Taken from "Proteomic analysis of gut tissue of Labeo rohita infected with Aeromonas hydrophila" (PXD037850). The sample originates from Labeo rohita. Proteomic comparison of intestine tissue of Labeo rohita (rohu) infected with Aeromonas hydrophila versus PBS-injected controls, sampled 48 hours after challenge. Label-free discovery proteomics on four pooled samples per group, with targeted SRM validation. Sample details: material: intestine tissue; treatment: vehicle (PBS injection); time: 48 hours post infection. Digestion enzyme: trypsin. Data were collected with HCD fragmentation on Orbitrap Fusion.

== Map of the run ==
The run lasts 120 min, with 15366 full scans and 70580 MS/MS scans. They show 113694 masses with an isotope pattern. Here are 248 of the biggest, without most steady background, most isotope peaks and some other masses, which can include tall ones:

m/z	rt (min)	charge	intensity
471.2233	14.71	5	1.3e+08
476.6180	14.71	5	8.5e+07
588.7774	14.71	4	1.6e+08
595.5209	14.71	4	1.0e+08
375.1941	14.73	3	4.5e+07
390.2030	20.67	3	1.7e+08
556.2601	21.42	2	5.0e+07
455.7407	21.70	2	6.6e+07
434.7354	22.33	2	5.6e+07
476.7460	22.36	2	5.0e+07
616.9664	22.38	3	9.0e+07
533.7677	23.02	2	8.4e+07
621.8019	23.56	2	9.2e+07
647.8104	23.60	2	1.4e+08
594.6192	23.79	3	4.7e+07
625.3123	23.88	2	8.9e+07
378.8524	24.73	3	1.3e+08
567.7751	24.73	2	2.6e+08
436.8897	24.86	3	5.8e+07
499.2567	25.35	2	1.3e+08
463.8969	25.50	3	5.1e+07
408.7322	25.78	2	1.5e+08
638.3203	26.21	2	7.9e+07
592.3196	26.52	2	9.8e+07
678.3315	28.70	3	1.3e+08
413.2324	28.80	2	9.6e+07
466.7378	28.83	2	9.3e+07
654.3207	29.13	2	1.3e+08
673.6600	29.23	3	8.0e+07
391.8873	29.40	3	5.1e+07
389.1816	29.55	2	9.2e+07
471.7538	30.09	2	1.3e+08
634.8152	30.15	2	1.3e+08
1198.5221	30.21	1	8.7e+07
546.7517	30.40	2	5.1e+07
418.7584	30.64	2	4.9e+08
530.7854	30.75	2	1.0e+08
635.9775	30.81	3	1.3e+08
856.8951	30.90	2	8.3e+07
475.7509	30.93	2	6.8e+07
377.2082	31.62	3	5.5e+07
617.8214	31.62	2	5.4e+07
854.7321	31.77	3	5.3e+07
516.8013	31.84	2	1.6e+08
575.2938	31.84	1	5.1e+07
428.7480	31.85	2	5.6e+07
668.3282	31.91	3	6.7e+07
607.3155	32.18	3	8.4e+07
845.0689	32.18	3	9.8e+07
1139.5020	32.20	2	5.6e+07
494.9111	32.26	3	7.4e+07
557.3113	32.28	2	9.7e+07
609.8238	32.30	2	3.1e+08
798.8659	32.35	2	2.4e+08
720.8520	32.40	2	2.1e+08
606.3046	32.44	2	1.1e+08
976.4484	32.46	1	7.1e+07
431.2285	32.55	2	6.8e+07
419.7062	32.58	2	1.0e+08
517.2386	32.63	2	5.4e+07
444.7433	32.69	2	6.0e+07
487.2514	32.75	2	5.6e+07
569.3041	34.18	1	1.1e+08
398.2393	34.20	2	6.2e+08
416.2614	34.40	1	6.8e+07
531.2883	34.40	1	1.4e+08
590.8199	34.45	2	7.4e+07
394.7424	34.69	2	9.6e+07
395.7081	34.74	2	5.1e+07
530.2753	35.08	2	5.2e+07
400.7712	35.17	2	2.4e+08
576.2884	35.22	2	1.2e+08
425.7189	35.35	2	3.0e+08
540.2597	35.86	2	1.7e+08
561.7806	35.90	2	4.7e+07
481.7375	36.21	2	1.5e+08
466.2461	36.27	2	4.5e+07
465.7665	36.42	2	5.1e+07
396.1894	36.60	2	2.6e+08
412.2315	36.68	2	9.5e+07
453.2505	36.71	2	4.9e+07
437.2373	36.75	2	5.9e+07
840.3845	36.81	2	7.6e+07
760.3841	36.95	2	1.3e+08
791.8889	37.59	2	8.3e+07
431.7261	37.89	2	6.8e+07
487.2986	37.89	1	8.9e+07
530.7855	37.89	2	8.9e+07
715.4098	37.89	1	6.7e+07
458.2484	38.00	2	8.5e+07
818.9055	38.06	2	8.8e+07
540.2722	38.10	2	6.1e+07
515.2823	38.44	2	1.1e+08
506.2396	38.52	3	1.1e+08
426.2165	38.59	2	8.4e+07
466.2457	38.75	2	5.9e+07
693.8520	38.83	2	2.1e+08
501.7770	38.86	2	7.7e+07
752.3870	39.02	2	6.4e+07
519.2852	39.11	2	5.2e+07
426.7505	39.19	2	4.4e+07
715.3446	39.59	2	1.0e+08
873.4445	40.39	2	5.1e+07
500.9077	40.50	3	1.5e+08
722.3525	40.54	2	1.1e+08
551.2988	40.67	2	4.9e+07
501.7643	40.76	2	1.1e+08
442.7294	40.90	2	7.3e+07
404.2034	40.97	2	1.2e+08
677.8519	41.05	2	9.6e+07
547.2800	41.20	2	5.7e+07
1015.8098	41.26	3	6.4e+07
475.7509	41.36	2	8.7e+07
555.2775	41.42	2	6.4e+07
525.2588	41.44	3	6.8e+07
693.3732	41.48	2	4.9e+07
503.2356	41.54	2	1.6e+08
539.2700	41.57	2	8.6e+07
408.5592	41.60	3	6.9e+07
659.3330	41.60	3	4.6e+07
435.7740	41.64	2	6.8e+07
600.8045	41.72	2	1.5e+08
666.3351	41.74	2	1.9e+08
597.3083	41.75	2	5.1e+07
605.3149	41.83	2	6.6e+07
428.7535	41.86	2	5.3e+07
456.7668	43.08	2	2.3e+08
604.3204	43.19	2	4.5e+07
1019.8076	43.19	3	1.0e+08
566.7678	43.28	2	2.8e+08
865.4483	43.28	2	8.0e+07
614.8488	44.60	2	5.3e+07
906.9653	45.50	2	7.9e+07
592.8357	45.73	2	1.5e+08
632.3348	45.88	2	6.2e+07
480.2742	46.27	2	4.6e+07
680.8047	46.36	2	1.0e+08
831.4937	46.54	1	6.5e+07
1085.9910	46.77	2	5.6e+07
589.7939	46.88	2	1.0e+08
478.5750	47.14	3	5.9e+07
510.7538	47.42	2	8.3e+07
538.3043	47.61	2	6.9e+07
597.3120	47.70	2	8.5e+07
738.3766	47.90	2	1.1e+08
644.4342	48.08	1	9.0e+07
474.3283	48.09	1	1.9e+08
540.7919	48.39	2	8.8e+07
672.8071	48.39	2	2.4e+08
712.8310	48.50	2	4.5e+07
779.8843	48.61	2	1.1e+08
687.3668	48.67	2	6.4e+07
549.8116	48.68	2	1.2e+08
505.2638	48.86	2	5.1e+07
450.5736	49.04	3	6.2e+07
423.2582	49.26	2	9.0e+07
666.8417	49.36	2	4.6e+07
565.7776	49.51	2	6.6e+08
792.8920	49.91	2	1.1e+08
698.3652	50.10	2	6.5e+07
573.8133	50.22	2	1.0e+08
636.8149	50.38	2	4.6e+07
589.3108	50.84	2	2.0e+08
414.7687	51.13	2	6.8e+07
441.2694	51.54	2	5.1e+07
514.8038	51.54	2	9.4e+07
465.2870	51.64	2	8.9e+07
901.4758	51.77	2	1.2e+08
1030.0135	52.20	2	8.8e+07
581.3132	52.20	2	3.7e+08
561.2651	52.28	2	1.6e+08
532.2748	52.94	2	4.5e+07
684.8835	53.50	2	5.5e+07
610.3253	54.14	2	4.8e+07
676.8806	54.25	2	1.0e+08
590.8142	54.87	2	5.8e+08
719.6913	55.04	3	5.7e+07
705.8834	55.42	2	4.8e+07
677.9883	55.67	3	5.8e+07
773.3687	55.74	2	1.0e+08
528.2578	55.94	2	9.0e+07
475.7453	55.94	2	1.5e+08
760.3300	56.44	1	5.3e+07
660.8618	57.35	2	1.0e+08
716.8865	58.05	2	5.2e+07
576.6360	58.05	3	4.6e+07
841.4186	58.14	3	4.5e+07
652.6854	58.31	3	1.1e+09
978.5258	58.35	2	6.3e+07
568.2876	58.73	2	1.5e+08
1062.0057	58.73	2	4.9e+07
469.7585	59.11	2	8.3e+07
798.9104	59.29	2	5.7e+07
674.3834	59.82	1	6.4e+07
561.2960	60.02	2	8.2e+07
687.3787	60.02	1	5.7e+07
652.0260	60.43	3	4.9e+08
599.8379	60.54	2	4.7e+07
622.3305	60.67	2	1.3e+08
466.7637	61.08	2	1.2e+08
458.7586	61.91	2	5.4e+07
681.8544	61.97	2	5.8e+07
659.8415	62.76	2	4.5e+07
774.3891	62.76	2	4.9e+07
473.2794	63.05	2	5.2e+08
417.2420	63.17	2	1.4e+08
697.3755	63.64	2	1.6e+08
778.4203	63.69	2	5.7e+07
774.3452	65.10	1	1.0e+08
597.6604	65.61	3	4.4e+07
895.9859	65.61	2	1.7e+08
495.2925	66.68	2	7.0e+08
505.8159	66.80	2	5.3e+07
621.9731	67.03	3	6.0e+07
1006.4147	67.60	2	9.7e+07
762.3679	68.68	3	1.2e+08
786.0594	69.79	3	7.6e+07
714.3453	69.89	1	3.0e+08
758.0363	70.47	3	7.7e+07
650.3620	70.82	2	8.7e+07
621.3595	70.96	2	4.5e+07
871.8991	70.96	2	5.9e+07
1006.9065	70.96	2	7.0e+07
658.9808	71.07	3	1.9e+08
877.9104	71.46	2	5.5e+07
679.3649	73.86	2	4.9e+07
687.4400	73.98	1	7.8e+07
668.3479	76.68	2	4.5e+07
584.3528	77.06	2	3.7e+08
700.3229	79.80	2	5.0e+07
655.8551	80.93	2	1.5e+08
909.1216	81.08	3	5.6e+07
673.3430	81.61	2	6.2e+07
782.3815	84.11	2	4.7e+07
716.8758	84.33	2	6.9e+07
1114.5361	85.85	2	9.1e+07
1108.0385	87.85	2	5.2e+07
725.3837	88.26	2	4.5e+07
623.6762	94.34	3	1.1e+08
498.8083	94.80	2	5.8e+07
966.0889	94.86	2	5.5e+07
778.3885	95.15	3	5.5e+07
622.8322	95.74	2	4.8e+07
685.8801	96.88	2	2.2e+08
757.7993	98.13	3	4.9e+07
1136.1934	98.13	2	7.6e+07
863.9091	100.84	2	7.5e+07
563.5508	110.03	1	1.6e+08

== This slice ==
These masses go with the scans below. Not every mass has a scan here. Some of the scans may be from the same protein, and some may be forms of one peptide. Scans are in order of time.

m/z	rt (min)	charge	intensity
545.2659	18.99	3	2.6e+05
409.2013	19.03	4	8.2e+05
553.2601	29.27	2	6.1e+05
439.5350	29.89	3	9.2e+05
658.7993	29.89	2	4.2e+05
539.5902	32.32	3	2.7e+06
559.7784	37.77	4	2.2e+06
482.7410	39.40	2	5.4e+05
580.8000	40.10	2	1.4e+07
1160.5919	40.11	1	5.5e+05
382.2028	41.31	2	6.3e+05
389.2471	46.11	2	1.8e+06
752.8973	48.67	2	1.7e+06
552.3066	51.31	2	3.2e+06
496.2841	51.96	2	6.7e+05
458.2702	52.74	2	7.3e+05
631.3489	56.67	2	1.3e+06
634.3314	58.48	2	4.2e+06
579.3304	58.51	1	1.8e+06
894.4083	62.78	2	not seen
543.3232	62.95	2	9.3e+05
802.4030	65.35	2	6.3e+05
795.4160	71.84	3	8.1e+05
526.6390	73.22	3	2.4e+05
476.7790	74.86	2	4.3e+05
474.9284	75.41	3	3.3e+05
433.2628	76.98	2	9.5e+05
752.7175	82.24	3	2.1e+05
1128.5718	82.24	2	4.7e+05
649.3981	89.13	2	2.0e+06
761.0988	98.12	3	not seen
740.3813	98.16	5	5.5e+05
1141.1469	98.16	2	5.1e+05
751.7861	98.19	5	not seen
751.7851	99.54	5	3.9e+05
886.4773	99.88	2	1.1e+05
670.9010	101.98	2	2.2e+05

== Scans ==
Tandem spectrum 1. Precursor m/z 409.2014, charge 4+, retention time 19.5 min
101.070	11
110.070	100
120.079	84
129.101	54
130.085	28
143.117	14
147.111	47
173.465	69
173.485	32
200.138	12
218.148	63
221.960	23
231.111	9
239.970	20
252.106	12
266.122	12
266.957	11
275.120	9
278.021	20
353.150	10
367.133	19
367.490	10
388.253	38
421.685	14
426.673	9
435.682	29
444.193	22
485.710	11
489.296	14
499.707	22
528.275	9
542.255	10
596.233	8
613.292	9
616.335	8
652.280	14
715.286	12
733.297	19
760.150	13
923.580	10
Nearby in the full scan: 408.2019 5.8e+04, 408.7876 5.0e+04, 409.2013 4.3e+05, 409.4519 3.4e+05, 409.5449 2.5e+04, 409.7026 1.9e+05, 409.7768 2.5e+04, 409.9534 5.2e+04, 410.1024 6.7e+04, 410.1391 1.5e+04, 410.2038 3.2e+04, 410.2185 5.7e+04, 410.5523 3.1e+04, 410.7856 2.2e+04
Identified fragments: immonium Q (101.070), immonium H (110.070), immonium F (120.079), y(1)-H2O (129.101), y(1)-NH3 (130.085), y(1) (147.111), y(2)-H2O (200.138), y(2) (218.148), b(3) (252.106), int. HQ (266.122), int. HH (275.120), b(4) (367.133), y(4) (388.253), b(9)-H2O 2+ (426.673), b(9) 2+ (435.682), y(5) (489.296), b(10) 2+ (499.707), b(7) (596.233), b(13) 2+ (652.280), b(8)-H2O (715.286), b(8) (733.297)
Candidate: GGHDAGTHHQFTGIAK [secure]

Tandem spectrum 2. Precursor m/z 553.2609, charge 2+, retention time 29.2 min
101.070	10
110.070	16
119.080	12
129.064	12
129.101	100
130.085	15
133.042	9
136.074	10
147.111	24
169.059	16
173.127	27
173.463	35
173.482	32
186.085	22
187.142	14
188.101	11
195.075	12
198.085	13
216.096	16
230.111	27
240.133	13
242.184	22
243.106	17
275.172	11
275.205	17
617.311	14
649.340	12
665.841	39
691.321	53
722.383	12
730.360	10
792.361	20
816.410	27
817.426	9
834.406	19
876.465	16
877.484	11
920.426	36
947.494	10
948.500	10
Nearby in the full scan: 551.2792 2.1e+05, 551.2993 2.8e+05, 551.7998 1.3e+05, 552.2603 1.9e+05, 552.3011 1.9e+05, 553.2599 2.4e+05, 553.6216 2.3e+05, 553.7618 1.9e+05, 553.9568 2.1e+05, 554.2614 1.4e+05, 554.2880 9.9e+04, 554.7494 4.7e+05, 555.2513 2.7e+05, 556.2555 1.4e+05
Identified fragments: immonium Q (101.070), y(1)-H2O (129.101), y(1)-NH3 (130.085), y(1) (147.111), b(2)-NH3 (169.059), b(2) (186.085), int. GAT (230.111), b(3) (243.106), y(2) (275.172), y(6) (691.321), y(7) (792.361), y(9) (920.426)
Candidate: GQGATPMGMQK [probable]

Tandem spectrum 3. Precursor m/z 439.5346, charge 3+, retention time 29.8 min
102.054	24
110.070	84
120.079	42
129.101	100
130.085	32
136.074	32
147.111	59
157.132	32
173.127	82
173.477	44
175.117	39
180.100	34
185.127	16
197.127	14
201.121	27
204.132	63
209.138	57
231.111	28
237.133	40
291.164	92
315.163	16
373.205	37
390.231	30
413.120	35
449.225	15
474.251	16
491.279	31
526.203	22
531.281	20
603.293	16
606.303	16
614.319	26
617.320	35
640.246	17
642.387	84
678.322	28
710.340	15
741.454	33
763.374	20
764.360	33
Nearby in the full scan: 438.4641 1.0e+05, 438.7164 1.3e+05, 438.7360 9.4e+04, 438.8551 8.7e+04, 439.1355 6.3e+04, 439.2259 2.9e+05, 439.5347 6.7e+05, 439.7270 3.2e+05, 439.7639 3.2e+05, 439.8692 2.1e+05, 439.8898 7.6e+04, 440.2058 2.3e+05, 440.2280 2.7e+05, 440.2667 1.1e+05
Identified fragments: immonium H (110.070), y(1)-H2O (129.101), y(1)-NH3 (130.085), y(1) (147.111), y(2) (204.132), y(3) (291.164), y(4)-NH3 (373.205), y(4) (390.231), b(3) (413.120), y(5)-NH3 (474.251), y(5) (491.279), b(4) (526.203), y(6) (606.303), b(5) (640.246)
Candidate: DC[Carbamidomethyl]HLNADTVSGK [secure]

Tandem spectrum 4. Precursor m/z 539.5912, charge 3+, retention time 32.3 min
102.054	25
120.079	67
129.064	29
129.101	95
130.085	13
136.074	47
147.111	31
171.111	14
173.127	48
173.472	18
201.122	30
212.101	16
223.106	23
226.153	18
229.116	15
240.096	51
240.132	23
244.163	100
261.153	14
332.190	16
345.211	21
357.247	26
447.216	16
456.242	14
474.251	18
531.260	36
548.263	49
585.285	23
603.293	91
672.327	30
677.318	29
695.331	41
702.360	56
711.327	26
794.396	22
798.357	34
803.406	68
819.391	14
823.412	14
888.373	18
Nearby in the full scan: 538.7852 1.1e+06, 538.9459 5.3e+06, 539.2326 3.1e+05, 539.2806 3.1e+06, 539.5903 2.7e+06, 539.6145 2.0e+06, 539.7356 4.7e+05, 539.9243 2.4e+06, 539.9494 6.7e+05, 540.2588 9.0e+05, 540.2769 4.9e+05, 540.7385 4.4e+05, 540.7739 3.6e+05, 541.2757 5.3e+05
Identified fragments: immonium E (102.054), immonium F (120.079), y(1)-H2O (129.101), y(1)-NH3 (130.085), immonium Y (136.074), y(1) (147.111), y(2) (261.153), y(3) (332.190), y(4) (447.216), y(5) (548.263), b(7) (672.327), y(6) (711.327), y(7) (798.357), b(8) (819.391)
Candidate: KTGQAEGFSYTDANK [secure]
Probable co-eluting peptide: EQEKPTVTVEETPK (3+, m/z 538.95): y(2) (244.163), y(3) (345.211), y(4) (474.251), y(5) (603.293), y(6) (702.360), y(7) (803.406)

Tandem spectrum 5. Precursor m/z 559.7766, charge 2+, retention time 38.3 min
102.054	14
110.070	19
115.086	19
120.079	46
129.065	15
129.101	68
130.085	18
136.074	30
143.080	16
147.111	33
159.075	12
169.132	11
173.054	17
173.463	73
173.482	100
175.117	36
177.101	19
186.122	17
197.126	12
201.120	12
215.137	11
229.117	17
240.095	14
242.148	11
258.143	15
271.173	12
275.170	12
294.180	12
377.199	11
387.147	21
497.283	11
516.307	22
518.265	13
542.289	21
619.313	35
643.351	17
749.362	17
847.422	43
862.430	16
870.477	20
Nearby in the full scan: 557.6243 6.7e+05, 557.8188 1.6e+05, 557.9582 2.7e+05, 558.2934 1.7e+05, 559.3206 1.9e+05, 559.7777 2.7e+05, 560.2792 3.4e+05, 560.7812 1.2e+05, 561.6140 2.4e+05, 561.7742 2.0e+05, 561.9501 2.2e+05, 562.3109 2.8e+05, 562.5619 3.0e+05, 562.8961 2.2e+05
Identified fragments: b(2) (173.054), y(1) (175.117), b(4) (387.147), y(4) (518.265), y(5) (619.313), y(7) (847.422)
Candidate: DGVDITQTNR [secure]

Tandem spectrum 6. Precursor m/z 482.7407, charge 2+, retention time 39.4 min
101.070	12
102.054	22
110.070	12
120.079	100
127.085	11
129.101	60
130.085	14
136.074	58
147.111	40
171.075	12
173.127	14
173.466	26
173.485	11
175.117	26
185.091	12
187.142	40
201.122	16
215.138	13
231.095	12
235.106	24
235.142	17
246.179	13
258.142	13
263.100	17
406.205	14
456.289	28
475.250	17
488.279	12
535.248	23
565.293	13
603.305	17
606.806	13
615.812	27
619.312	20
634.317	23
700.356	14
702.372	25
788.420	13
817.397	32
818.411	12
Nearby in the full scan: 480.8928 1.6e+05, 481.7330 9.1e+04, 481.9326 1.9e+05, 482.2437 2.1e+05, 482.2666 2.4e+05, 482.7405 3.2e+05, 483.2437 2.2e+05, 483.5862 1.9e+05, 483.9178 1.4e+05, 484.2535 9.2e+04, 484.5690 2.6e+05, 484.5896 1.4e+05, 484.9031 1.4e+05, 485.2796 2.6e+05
Identified fragments: immonium Q (101.070), immonium F (120.079), y(1)-H2O (129.101), y(1)-NH3 (130.085), y(1) (147.111), a(2) (235.106), y(2) (246.179), b(2) (263.100), y(4) (475.250), y(5) (603.305), y(6) (702.372), y(7) (817.397)
Candidate: FDVQNDVK [secure]

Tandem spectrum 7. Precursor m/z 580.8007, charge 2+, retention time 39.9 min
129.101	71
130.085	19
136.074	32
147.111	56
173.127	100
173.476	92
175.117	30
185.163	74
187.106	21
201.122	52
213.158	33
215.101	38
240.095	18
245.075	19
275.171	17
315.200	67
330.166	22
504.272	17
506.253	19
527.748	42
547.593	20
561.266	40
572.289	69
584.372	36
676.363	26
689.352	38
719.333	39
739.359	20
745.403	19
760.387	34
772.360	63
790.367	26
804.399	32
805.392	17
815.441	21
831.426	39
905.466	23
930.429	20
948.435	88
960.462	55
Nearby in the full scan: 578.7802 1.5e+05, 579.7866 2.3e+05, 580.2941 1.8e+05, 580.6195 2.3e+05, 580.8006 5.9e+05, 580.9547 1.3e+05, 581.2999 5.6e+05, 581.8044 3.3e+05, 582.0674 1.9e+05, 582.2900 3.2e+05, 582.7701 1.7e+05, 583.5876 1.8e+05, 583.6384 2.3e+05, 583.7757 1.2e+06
Identified fragments: a(2) (173.127), y(1) (175.117), b(2) (201.122), b(3) (330.166), y(4) (504.272), y(6) (689.352), y(7) (760.387), y(8) (831.426), y(9) (960.462)
Candidate: SLEAANASLER [probable]

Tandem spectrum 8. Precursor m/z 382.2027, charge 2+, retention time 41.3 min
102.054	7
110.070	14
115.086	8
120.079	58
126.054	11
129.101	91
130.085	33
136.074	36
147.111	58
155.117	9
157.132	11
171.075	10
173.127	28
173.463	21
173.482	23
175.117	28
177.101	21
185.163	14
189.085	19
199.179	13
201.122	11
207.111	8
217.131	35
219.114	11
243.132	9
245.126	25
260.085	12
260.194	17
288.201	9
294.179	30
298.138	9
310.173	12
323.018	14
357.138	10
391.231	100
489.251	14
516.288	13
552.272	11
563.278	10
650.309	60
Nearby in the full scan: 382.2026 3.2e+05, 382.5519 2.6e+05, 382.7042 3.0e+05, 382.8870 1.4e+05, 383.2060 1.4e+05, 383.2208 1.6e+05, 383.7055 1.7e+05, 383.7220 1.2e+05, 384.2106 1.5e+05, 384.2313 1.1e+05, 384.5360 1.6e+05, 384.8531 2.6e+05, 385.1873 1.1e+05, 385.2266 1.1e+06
Identified fragments: immonium F (120.079), y(1)-H2O (129.101), y(1)-NH3 (130.085), y(1) (147.111), a(2) (173.127), b(2) (201.122), int. PF-CO (217.131), int. PF (245.126), int. SGD (260.085), y(2) (294.179), int. SGDP (357.138), y(3) (391.231), y(5) (563.278), y(6) (650.309)
Candidate: ISGDPFK [secure]

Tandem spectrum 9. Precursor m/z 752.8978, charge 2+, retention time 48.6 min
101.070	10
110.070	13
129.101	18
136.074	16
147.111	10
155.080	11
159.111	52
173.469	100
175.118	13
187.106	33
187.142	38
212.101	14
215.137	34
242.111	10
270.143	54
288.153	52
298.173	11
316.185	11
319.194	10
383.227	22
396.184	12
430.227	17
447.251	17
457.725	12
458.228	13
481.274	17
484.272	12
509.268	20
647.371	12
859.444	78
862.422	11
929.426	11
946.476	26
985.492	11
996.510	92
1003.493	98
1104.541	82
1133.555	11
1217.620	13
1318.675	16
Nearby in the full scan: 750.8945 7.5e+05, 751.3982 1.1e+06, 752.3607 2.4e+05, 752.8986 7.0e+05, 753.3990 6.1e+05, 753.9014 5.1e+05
Identified fragments: immonium Q (101.070), y(1)-H2O (129.101), y(1) (147.111), a(2) (159.111), b(2) (187.106), int. TL-CO (187.142), int. TL (215.137), int. GSP (242.111), b(3)-H2O (270.143), b(3) (288.153), int. TLT-H2O (298.173), int. TLT (316.185), y(3) (319.194), b(4)-H2O (383.227), y(8) 2+ (430.227), y(4) (447.251), b(5)-H2O (484.272), y(6) (647.371), y(8) (859.444), y(9) (946.476), y(10)-H2O (985.492), y(10) (1003.493), y(11) (1104.541), y(12) (1217.620), y(13) (1318.675)
Candidate: SVTLTGSPDSIQTAK [secure]

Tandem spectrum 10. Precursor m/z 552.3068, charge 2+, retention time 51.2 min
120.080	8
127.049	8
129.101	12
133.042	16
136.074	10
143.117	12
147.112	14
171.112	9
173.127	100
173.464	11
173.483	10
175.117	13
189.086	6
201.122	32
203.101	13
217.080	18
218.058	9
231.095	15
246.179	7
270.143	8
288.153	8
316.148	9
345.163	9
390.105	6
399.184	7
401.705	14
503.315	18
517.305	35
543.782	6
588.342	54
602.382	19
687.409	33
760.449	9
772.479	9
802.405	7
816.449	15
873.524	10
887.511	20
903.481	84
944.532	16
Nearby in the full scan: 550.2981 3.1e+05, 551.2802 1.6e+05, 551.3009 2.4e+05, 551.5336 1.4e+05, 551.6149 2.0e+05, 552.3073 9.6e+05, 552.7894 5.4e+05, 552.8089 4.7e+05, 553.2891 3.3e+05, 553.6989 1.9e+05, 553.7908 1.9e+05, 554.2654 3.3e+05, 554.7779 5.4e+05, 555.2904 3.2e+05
Identified fragments: int. VA-CO (143.117), int. VA (171.112), a(2) (173.127), y(1) (175.117), int. SE-CO (189.086), b(2) (201.122), int. SE (217.080), b(3)-H2O (270.143), b(3) (288.153), int. SEV (316.148), b(4)-H2O (399.184), y(5) (517.305), y(6) (588.342), y(7) (687.409), y(8) (816.449), y(9) (903.481)
Candidate: SISEVAGLTAR [secure]

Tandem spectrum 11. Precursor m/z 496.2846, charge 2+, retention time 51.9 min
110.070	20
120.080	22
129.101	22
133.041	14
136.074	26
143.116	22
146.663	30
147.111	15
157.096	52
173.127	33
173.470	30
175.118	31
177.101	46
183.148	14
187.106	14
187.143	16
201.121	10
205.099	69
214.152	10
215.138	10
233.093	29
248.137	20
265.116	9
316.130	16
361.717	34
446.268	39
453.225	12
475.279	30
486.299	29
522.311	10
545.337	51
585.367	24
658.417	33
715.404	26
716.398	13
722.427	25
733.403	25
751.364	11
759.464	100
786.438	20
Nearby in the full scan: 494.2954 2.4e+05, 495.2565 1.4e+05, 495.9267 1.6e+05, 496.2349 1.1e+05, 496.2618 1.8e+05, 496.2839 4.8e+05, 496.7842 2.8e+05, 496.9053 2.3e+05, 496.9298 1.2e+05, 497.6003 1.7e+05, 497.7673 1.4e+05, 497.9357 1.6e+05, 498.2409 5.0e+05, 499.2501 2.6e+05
Identified fragments: y(1) (175.118), a(2) (205.099), b(2) (233.093), b(3)-H2O (316.130), y(4) (446.268), y(5) (545.337), y(6) (658.417), y(7) (759.464)
Candidate: TMTLVTAVR [secure]

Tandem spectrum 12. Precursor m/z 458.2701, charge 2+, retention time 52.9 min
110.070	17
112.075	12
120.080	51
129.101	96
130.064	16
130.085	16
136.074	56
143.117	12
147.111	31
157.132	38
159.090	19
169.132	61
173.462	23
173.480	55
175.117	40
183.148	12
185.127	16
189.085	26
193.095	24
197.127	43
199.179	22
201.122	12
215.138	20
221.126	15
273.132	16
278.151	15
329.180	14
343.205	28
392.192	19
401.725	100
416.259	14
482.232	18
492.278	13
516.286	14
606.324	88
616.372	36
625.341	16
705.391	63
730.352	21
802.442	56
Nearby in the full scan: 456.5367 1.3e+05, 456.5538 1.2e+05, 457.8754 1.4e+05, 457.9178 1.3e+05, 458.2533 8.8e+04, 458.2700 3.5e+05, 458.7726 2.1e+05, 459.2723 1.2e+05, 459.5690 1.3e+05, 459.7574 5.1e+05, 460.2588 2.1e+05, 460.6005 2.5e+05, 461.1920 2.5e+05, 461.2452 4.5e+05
Identified fragments: y(1)-H2O (129.101), y(1)-NH3 (130.085), y(1) (147.111), a(2) (183.148), y(2) (278.151), int. TLN (329.180), y(3) (392.192), y(7) 2+ (401.725), y(5) (606.324), y(6) (705.391), y(7) (802.442)
Candidate: IPVTLNMK [secure]

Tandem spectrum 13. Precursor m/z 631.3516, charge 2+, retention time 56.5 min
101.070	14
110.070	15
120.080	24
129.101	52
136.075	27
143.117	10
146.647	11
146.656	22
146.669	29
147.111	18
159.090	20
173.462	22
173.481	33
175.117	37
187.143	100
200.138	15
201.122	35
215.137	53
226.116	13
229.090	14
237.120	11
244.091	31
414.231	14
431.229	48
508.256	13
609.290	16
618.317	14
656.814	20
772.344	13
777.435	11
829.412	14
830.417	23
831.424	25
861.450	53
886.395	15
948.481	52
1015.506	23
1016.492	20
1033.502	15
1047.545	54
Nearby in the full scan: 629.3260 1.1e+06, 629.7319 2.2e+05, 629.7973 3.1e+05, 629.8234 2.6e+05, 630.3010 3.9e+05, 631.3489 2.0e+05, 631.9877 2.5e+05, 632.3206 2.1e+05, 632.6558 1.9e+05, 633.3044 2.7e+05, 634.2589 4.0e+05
Identified fragments: immonium Q (101.070), immonium F (120.080), y(1) (175.117), a(2) (187.143), int. VT (201.122), b(2) (215.137), int. PQ (226.116), y(7) 2+ (431.229), y(7) (861.450), y(8) (948.481), y(9) (1047.545)
Candidate: TIVSPQNVTFR [probable]

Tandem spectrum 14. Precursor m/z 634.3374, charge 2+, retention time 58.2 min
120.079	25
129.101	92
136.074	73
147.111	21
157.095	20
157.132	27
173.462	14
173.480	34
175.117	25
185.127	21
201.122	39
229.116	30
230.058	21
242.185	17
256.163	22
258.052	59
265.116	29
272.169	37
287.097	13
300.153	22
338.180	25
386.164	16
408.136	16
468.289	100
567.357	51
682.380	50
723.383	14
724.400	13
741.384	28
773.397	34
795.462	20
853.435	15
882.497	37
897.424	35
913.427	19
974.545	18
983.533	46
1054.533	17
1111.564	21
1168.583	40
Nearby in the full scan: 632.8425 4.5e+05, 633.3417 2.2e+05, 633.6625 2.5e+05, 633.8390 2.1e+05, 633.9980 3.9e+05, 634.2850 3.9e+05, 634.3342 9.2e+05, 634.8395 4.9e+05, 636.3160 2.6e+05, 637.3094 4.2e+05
Identified fragments: a(2) (129.101), b(2) (157.095), y(1) (175.117), int. SL (201.122), int. LD (229.116), y(2) (272.169), int. GGGD (287.097), b(5) (386.164), y(4) (468.289), y(5) (567.357), y(6) (682.380), y(7) (795.462), y(8) (882.497), b(10) (897.424), y(11) (1111.564), y(12) (1168.583)
Candidate: VGGGDSLDVPVPR [secure]

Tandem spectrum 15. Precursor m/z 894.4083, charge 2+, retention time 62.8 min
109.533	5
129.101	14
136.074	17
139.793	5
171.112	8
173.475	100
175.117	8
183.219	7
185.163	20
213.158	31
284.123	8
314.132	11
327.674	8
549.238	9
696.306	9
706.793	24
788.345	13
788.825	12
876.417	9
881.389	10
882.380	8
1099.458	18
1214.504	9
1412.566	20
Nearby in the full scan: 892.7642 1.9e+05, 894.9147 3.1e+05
Identified fragments: y(1)-H2O (129.101), immonium Y (136.074), a(2) (185.163), b(2) (213.158), int. PTD (314.132), y(5) (549.238), y(6) (696.306), y(13) 2+ (706.793), y(8) (881.389), y(10) (1099.458), y(11) (1214.504), y(13) (1412.566)
Candidate: VIYPTDSMGQFC[Carbamidomethyl]GQGK [probable]

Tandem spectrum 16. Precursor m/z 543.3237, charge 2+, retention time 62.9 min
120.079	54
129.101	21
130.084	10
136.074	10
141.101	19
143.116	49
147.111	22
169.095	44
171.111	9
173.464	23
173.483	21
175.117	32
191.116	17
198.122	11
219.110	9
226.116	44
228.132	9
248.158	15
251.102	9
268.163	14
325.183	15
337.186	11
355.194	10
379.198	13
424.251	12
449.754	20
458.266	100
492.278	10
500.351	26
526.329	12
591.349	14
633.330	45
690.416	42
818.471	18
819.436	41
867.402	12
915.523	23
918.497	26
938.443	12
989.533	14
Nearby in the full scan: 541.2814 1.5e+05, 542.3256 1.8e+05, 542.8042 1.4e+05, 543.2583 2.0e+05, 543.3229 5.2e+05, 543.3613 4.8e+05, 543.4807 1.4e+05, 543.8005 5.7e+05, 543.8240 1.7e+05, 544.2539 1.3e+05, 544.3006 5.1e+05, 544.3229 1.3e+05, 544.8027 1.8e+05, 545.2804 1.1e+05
Identified fragments: y(1)-H2O (129.101), y(1)-NH3 (130.084), a(2) (143.116), y(1) (147.111), b(2) (171.111), y(2) (248.158), b(3) (268.163), int. PQV (325.183), y(3) (379.198), int. PQVV (424.251), y(8)-NH3 2+ (449.754), y(8) 2+ (458.266), y(4) (492.278), y(5) (591.349), y(6) (690.416), y(7) (818.471), y(8) (915.523)
Candidate: GIPQVVIMTK [secure]

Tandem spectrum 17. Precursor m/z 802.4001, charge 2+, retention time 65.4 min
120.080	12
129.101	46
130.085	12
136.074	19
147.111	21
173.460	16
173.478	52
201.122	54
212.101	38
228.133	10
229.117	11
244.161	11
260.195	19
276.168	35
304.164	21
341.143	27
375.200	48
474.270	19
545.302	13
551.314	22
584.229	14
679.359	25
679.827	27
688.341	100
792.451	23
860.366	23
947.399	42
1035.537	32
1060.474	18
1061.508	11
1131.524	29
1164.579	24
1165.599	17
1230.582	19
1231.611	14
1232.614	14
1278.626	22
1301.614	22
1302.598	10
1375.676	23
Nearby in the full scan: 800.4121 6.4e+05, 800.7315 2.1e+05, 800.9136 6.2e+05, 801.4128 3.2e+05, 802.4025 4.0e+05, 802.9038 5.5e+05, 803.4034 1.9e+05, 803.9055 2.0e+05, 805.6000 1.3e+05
Identified fragments: y(1)-H2O (129.101), y(1)-NH3 (130.085), immonium Y (136.074), y(1) (147.111), a(2) (201.122), int. PN (212.101), b(2) (229.117), y(2) (260.195), int. PNE (341.143), y(4) (551.314), int. PNENE (584.229), y(11)-NH3 2+ (679.827), y(11) 2+ (688.341), y(6) (792.451), y(8) (1035.537), y(9) (1164.579), y(10) (1278.626), y(11) (1375.676)
Candidate: DIPNENELQYQIK [secure]

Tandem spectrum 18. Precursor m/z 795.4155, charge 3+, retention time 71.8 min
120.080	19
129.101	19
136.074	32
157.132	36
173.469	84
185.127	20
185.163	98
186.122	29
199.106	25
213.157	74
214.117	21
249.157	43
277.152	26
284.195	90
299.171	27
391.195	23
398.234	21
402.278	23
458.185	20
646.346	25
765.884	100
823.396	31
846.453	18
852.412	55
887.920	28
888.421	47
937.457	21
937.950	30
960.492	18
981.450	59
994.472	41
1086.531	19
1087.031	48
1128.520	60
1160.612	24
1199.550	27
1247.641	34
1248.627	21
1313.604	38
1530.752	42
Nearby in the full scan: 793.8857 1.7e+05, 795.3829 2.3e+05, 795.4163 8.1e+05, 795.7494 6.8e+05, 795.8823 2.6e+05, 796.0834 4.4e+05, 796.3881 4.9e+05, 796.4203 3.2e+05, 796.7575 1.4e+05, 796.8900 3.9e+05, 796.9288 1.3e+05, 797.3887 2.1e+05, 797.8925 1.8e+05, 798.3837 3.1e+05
Identified fragments: y(1)-H2O (129.101), int. IA-CO (157.132), int. IA (185.127), a(2) (185.163), int. NV-CO (186.122), b(2) (213.157), int. NV (214.117), b(3) (284.195), int. AIN (299.171), int. AINV (398.234), y(3) (402.278), int. NVED (458.185), y(5) (646.346), y(14) 2+ (765.884), y(15) 2+ (823.396), y(7) (846.453), y(16) 2+ (887.920), y(16) 2+ M+1 (888.421), y(17) 2+ (937.457), y(8) (960.492), y(18) 2+ (994.472), y(20) 2+ (1086.531), y(20) 2+ M+1 (1087.031), y(10) (1160.612), y(11) (1247.641), y(14) (1530.752)
Candidate: VIAINVEDPDASSLNSIEDVRK [secure]
Probable co-eluting peptide: IYNAFETTAEQFR (2+, m/z 795.39): b(2) (277.152), b(3) (391.195), y(7) (852.412), y(8) (981.450), y(9) (1128.520), y(10) (1199.550), y(11) (1313.604)

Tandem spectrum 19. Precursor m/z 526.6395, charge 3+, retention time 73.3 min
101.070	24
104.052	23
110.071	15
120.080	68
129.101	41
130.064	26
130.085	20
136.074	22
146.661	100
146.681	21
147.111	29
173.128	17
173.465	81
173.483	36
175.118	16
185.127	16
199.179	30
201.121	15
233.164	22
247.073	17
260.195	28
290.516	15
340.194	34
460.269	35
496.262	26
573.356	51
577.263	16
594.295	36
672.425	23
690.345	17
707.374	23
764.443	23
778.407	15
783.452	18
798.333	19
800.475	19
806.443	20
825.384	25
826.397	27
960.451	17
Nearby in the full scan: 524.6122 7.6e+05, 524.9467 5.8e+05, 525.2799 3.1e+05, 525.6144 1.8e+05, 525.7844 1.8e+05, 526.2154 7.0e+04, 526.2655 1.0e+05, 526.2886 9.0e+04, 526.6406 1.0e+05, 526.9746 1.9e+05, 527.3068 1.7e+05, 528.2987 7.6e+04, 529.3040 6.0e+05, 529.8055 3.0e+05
Identified fragments: immonium Q (101.070), immonium H (110.071), y(1)-H2O (129.101), y(1)-NH3 (130.085), y(1) (147.111), b(2) (185.127), y(2) (260.195), y(4) (460.269), y(5) (573.356), b(6)-NH3 (577.263), b(6) (594.295), y(6) (672.425), b(7)-NH3 (690.345), b(7) (707.374), b(8) (778.407), y(7)-NH3 (783.452), y(7) (800.475)
Candidate: LASHANIAQVLAELK [secure]

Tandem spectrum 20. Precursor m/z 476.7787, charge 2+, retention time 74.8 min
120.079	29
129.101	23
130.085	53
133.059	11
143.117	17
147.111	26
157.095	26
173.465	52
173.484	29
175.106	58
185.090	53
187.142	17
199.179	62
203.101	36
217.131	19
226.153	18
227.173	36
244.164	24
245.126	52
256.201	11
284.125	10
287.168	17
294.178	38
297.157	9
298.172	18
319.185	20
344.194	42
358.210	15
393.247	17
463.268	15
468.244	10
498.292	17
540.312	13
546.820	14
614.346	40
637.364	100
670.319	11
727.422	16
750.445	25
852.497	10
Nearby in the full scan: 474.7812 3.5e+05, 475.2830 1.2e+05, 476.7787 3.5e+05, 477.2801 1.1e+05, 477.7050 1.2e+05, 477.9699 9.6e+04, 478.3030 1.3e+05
Identified fragments: immonium F (120.079), y(1)-H2O (129.101), y(1)-NH3 (130.085), y(1) (147.111), a(2) (175.106), b(2)-H2O (185.090), b(2) (203.101), int. PF-CO (217.131), int. PF (245.126), y(2) (294.178), b(3)-H2O (298.172), y(5) 2+ (319.185), int. PFV (344.194), int. LPF (358.210), y(3) (393.247), y(4) (540.312), y(5) (637.364), y(6) (750.445)
Candidate: TTLPFVFK [secure]

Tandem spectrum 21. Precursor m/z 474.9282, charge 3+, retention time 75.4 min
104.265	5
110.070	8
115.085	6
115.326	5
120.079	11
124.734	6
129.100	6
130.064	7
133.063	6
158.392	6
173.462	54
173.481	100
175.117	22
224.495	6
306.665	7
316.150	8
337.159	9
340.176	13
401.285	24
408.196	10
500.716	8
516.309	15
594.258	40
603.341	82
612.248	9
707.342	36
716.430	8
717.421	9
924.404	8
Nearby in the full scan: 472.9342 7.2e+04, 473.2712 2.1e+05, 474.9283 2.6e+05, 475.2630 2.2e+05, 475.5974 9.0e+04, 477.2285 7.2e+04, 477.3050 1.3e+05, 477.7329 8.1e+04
Identified fragments: immonium H (110.070), y(1) (175.117), int. ISD (316.150), b(3) (337.159), y(3) (401.285), b(4) (408.196), y(4) (516.309), b(6) (594.258), y(5) (603.341), b(7) (707.342), y(6) (716.430)
Candidate: AQHAADIISDLLR [secure]

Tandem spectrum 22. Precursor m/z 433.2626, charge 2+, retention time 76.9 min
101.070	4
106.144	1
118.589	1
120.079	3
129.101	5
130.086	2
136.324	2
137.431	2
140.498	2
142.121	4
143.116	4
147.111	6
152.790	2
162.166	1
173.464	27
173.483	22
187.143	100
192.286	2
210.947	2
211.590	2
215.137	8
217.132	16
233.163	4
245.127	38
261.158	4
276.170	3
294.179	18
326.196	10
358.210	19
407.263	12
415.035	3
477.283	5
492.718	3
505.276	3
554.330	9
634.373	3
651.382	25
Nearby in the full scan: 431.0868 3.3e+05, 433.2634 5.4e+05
Identified fragments: immonium F (120.079), y(1)-H2O (129.101), y(1)-NH3 (130.086), y(1) (147.111), a(2) (187.143), b(2) (215.137), int. PF-CO (217.132), int. FI-CO (233.163), int. PF (245.127), int. FI (261.158), y(2)-H2O (276.170), y(2) (294.179), y(5) 2+ (326.196), int. LPF (358.210), y(3) (407.263), int. PFIF (505.276), y(4) (554.330), y(5) (651.382)
Candidate: TLPFIFK [secure]

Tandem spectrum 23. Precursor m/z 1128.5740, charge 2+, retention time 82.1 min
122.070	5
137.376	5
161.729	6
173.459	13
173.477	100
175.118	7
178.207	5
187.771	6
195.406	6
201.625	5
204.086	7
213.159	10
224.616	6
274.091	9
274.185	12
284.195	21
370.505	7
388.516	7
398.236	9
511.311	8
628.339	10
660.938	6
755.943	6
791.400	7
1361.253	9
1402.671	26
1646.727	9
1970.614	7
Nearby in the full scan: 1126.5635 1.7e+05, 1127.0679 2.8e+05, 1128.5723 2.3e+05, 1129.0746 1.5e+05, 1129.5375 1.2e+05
Compared with scan 18, this peptide measures about 128.09 Da lighter. Shared peaks include scan 18's b(2) and b(3). Shifted by that mass: that scan's y(3) to 274.185 (y(2) here), y(14) to 1402.671 (y(13) here).
Identified fragments: y(1) (175.118), b(2) (213.159), y(2) (274.185), b(3) (284.195), int. AINV (398.236), y(13) (1402.671), y(15) (1646.727)
Candidate: VIAINVEDPDASSLNSIEDVR [probable]

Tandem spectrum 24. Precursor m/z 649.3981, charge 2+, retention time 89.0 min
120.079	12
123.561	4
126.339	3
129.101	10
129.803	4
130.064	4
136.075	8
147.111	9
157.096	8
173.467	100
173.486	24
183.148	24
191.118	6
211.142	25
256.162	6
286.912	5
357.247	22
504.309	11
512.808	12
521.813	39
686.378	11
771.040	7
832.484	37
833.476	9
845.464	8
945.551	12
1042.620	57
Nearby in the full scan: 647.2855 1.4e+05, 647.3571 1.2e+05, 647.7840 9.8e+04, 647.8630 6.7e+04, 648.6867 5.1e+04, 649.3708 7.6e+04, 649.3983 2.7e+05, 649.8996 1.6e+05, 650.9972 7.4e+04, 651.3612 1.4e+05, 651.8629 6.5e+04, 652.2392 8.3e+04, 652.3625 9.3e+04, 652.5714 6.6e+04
Identified fragments: immonium F (120.079), a(2) (129.101), y(1) (147.111), b(2) (157.096), int. PL-CO (183.148), int. PL (211.142), b(3) (256.162), y(3) (357.247), y(4) (504.309), y(9)-H2O 2+ (512.808), y(9) 2+ (521.813), int. PLTNIF (686.378), y(7) (832.484), y(9) (1042.620)
Candidate: VGVPLTNIFPLK [secure]

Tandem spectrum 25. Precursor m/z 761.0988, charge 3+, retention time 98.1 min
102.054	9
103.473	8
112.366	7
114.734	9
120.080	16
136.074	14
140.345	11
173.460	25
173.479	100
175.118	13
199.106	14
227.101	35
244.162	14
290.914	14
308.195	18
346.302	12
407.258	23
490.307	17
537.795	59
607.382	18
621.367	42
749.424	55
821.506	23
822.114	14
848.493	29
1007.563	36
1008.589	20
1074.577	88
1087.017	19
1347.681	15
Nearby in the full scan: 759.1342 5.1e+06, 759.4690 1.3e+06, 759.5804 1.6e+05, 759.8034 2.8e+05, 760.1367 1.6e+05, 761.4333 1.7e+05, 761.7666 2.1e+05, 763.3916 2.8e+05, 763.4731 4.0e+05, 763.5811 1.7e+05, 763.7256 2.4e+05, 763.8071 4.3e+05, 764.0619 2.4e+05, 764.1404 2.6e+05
Identified fragments: immonium E (102.054), immonium Y (136.074), y(1) (175.118), int. EP-CO (199.106), int. EP (227.101), int. PPL (308.195), y(9) 2+ (537.795), b(6) (607.382), y(5) (621.367), y(6) (749.424), b(8) (821.506), y(7) (848.493), y(9) (1074.577), y(12) (1347.681)
Candidate: LSPPLVTLLSGEPEVQYVALR [probable]

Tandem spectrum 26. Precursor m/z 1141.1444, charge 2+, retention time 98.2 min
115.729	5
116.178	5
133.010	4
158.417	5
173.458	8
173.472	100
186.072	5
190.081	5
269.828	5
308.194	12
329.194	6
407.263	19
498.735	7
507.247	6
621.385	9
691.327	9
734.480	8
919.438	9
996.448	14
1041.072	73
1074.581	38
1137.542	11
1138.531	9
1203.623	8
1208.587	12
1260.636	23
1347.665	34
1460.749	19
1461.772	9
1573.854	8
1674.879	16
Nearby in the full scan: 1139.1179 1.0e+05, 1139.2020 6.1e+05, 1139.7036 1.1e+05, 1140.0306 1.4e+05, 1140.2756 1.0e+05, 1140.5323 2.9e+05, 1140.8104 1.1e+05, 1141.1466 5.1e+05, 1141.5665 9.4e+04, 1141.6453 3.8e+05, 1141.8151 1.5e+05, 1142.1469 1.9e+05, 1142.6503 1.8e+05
Identified fragments: int. PPL (308.194), int. PPLV (407.263), int. PPLVTL (621.385), y(19) 2+ (1041.072), y(9) (1074.581), y(10) (1203.623), y(11) (1260.636), y(12) (1347.665), y(13) (1460.749), y(14) (1573.854), y(15) (1674.879)
Candidate: LSPPLVTLLSGEPEVQYVALR [probable]

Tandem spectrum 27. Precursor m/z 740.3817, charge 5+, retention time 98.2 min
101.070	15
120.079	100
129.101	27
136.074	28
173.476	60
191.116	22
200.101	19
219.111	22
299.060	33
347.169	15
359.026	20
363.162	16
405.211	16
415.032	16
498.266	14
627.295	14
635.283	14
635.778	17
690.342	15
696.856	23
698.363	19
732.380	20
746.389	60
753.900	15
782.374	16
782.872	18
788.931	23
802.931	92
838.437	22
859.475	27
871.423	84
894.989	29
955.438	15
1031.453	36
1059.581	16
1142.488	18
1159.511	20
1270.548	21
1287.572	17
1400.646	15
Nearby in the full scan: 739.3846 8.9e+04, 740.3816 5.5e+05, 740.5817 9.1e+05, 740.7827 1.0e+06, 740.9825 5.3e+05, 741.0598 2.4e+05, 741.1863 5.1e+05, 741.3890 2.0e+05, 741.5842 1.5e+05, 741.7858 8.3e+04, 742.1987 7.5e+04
Identified fragments: immonium Q (101.070), immonium F (120.079), y(1)-H2O (129.101), immonium Y (136.074), int. AF-CO (191.116), int. AQ (200.101), int. AF (219.111), int. FAQ (347.169), int. AQY (363.162), int. QYL (405.211), y(4) (498.266), y(5) (627.295), y(10)-H2O 2+ (635.283), y(10)-NH3 2+ (635.778), b(6) (690.342), b(12) 2+ (696.856), b(13) 2+ (746.389), b(14) 2+ (802.931), b(15) 2+ (859.475), y(7) (871.423), b(16) 2+ (894.989), y(15) 2+ (955.438), y(8) (1031.453), y(9)-NH3 (1142.488), y(9) (1159.511), y(10)-NH3 (1270.548), y(10) (1287.572), y(11) (1400.646)
Candidate: FKDLGEENFKALVLIAFAQYLQQC[Carbamidomethyl]PFEDHVK [probable]

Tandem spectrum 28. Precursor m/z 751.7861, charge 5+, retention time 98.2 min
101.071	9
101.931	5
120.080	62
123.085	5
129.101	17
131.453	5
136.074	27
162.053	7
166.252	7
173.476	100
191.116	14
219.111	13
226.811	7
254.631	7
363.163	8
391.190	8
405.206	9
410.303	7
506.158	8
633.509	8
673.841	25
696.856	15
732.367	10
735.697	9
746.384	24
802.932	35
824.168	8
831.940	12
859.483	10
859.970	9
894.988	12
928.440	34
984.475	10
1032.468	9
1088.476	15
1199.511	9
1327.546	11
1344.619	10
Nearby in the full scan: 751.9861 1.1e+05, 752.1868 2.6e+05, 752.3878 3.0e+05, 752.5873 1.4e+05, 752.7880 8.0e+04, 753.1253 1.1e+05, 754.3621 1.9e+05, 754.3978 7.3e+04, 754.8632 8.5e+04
Identified fragments: immonium Q (101.071), immonium F (120.080), y(1)-H2O (129.101), immonium Y (136.074), int. AF-CO (191.116), int. AF (219.111), int. AQY (363.163), b(3) (391.190), b(12) 2+ (696.856), b(13) 2+ (746.384), b(14) 2+ (802.932), b(15) 2+ (859.483), b(16) 2+ (894.988), y(7) (928.440), y(8) (1088.476), y(9)-NH3 (1199.511), y(10)-NH3 (1327.546), y(10) (1344.619)
Candidate: FKDLGEENFKALVLIAFAQYLQQC[Carbamidomethyl]PFEDH[Carbamidomethyl]VK [outside chance]; or FKDLGEENFKALVLIAFAQYLQQC[Carbamidomethyl]PFE[Carbamidomethyl]DHVK [outside chance]

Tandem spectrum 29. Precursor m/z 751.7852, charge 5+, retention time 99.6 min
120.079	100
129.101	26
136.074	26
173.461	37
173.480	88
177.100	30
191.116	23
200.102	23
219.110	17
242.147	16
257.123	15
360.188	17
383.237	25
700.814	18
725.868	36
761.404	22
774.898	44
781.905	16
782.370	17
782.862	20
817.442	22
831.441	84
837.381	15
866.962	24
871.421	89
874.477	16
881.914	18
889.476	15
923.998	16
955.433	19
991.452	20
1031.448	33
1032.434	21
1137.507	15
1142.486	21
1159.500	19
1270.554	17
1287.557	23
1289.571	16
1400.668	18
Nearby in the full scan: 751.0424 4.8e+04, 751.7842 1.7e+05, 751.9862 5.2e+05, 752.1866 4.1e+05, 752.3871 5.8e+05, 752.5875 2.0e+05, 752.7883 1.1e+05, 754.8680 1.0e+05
Identified fragments: none
Candidate: not identified

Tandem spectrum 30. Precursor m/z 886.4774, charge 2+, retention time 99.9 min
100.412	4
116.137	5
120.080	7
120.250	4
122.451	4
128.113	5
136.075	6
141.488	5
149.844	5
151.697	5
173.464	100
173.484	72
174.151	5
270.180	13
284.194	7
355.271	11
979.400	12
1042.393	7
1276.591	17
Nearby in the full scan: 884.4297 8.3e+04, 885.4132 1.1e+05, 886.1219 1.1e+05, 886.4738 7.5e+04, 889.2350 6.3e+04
Identified fragments: b(3) (270.180), y(8) (979.400), y(11) (1276.591)
Candidate: VLGILALIDEGETDWK [uncertain]

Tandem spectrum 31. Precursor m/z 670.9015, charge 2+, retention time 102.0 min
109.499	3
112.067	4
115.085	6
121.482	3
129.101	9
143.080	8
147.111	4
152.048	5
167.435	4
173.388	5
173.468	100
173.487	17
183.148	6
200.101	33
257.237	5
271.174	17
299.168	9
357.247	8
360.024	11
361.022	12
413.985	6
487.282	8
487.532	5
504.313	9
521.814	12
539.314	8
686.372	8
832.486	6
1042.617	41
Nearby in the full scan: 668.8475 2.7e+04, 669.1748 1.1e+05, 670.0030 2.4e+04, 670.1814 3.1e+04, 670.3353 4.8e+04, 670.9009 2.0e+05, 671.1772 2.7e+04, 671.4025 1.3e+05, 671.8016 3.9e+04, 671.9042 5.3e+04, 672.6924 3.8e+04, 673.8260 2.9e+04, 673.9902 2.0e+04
Against scan 24, the neutral mass is about 43.01 Da heavier. Recurring here: that scan's y(1), y(3), y(4), y(7), y(9) and y(9) 2+. Moved by the same mass: scan 24's b(2) to 200.101, b(3) to 299.168.
Identified fragments: a(1) (115.085), y(1)-H2O (129.101), b(1) (143.080), y(1) (147.111), b(2) (200.101), a(3) (271.174), b(3) (299.168), y(3) (357.247), y(4)-NH3 (487.282), y(4) (504.313), y(9) 2+ (521.814), int. PLTNI (539.314), y(7) (832.486), y(9) (1042.617)
Candidate: [Carbamyl]-VGVPLTNIFPLK [probable]

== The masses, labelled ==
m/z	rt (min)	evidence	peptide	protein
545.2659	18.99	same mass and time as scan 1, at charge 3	GGHDAGTHHQFTGIAK	ATP synthase membrane subunit K, mitochondrial (A0ABQ8N060)
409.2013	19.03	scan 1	GGHDAGTHHQFTGIAK	ATP synthase membrane subunit K, mitochondrial (A0ABQ8N060)
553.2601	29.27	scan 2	GQGATPMGMQK	Vinculin (A0A498NZL4)
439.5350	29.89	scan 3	DC[Carbamidomethyl]HLNADTVSGK	AP complex subunit beta (A0A498MT56)
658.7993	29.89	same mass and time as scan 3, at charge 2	DC[Carbamidomethyl]HLNADTVSGK	AP complex subunit beta (A0A498MT56)
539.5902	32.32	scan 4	KTGQAEGFSYTDANK	Carboxylesterase notum2-like protein (A0A498NP51)
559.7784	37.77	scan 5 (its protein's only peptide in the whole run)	DGVDITQTNR	Ankyrin repeat and MYND domain-containing protein 2 (A0A498MCG5) (rests on one peptide)
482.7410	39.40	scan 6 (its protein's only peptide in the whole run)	FDVQNDVK	Interferon-induced very large GTPase 1 (A0ABQ8MYI7) (rests on one peptide)
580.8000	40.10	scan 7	SLEAANASLER	Type I cytoskeletal 19-like protein (A0A498L9U1)
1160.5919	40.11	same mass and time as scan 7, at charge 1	SLEAANASLER	Type I cytoskeletal 19-like protein (A0A498L9U1)
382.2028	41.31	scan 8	ISGDPFK	Far upstream element-binding protein 2 (A0ABQ8MX74)
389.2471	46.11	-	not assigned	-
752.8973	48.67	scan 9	SVTLTGSPDSIQTAK	Far upstream element-binding protein 2 (A0ABQ8MX74)
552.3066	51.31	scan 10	SISEVAGLTAR	Vinculin (A0A498NZL4)
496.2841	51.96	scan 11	TMTLVTAVR	Choline transporter-like protein (A0A498NTK0)
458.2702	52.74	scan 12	IPVTLNMK	palmitoyl-protein hydrolase (A0A498MX46)
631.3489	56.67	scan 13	TIVSPQNVTFR	palmitoyl-protein hydrolase (A0A498MX46)
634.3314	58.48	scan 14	VGGGDSLDVPVPR	Far upstream element-binding protein 2 (A0ABQ8MX74)
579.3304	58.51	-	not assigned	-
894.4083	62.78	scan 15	VIYPTDSMGQFC[Carbamidomethyl]GQGK	Choline transporter-like protein (A0A498NTK0)
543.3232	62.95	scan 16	GIPQVVIMTK	Interferon-induced 44-like protein (A0A498MU70)
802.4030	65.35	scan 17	DIPNENELQYQIK	AP complex subunit beta (A0A498MT56)
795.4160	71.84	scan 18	VIAINVEDPDASSLNSIEDVRK	Integrator complex subunit 12 (A0ABQ8N218)
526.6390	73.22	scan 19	LASHANIAQVLAELK	AP complex subunit beta (A0A498MT56)
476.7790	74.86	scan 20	TTLPFVFK	a variant or close relative of Interferon-induced 44-like protein (A0A498MU70)
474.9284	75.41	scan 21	AQHAADIISDLLR	Far upstream element-binding protein 2 (A0ABQ8MX74)
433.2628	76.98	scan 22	TLPFIFK	Interferon-induced 44-like protein (A0A498MU70)
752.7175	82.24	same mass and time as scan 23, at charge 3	VIAINVEDPDASSLNSIEDVR	Integrator complex subunit 12 (A0ABQ8N218)
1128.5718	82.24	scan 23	VIAINVEDPDASSLNSIEDVR	Integrator complex subunit 12 (A0ABQ8N218)
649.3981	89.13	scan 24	VGVPLTNIFPLK	Interferon-induced 44-like protein (A0A498MU70)
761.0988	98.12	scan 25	LSPPLVTLLSGEPEVQYVALR	AP complex subunit beta (A0A498MT56)
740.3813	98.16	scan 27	FKDLGEENFKALVLIAFAQYLQQC[Carbamidomethyl]PFEDHVK	ALB of Homo sapiens, a contaminant
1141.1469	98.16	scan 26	LSPPLVTLLSGEPEVQYVALR	AP complex subunit beta (A0A498MT56)
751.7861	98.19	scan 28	FKDLGEENFKALVLIAFAQYLQQC[Carbamidomethyl]PFEDH[Carbamidomethyl]VK (only a guess)	ALB of Homo sapiens, a contaminant, if the peptide is right
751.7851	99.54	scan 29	not assigned	-
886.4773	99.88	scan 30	VLGILALIDEGETDWK (uncertain)	Integrator complex subunit 12 (A0ABQ8N218), if the peptide is right
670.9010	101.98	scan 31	[Carbamyl]-VGVPLTNIFPLK	Interferon-induced 44-like protein (A0A498MU70)

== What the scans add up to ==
- Scans 2 and 10: 2 peptides of Vinculin (ROHU_002322, A0A498NZL4). These scans cover residues 342-352 and 434-444 of its 1066 residues.
- Scans 3, 17, 19, 25 and 26: 4 peptides of AP complex subunit beta (ROHU_023303, A0A498MT56). These scans cover residues 244-264, 305-319 and 803-827 of its 897 residues.
- Scans 8, 9, 14 and 21: 4 peptides of Far upstream element-binding protein 2 (H4Q32_003773, A0ABQ8MX74). These scans cover residues 136-150, 226-232, 260-272 and 320-332 of its 676 residues.
- Scans 11 and 15: 2 peptides of Choline transporter-like protein (ROHU_003775, A0A498NTK0). These scans cover residues 60-75 and 115-123 of its 645 residues.
- Scans 12 and 13: 2 peptides of palmitoyl-protein hydrolase (ROHU_036458, A0A498MX46). These scans cover residues 749-756 and 881-891 of its 919 residues.
- Scans 16, 20, 22, 24 and 31: 4 peptides of Interferon-induced 44-like protein (ROHU_022341, A0A498MU70) or of its close relatives.
- Scans 18 and 23: 2 peptides of Integrator complex subunit 12 (H4Q32_005267, A0ABQ8N218). These scans cover residues 753-774 of its 882 residues. Scan 30 may belong here too.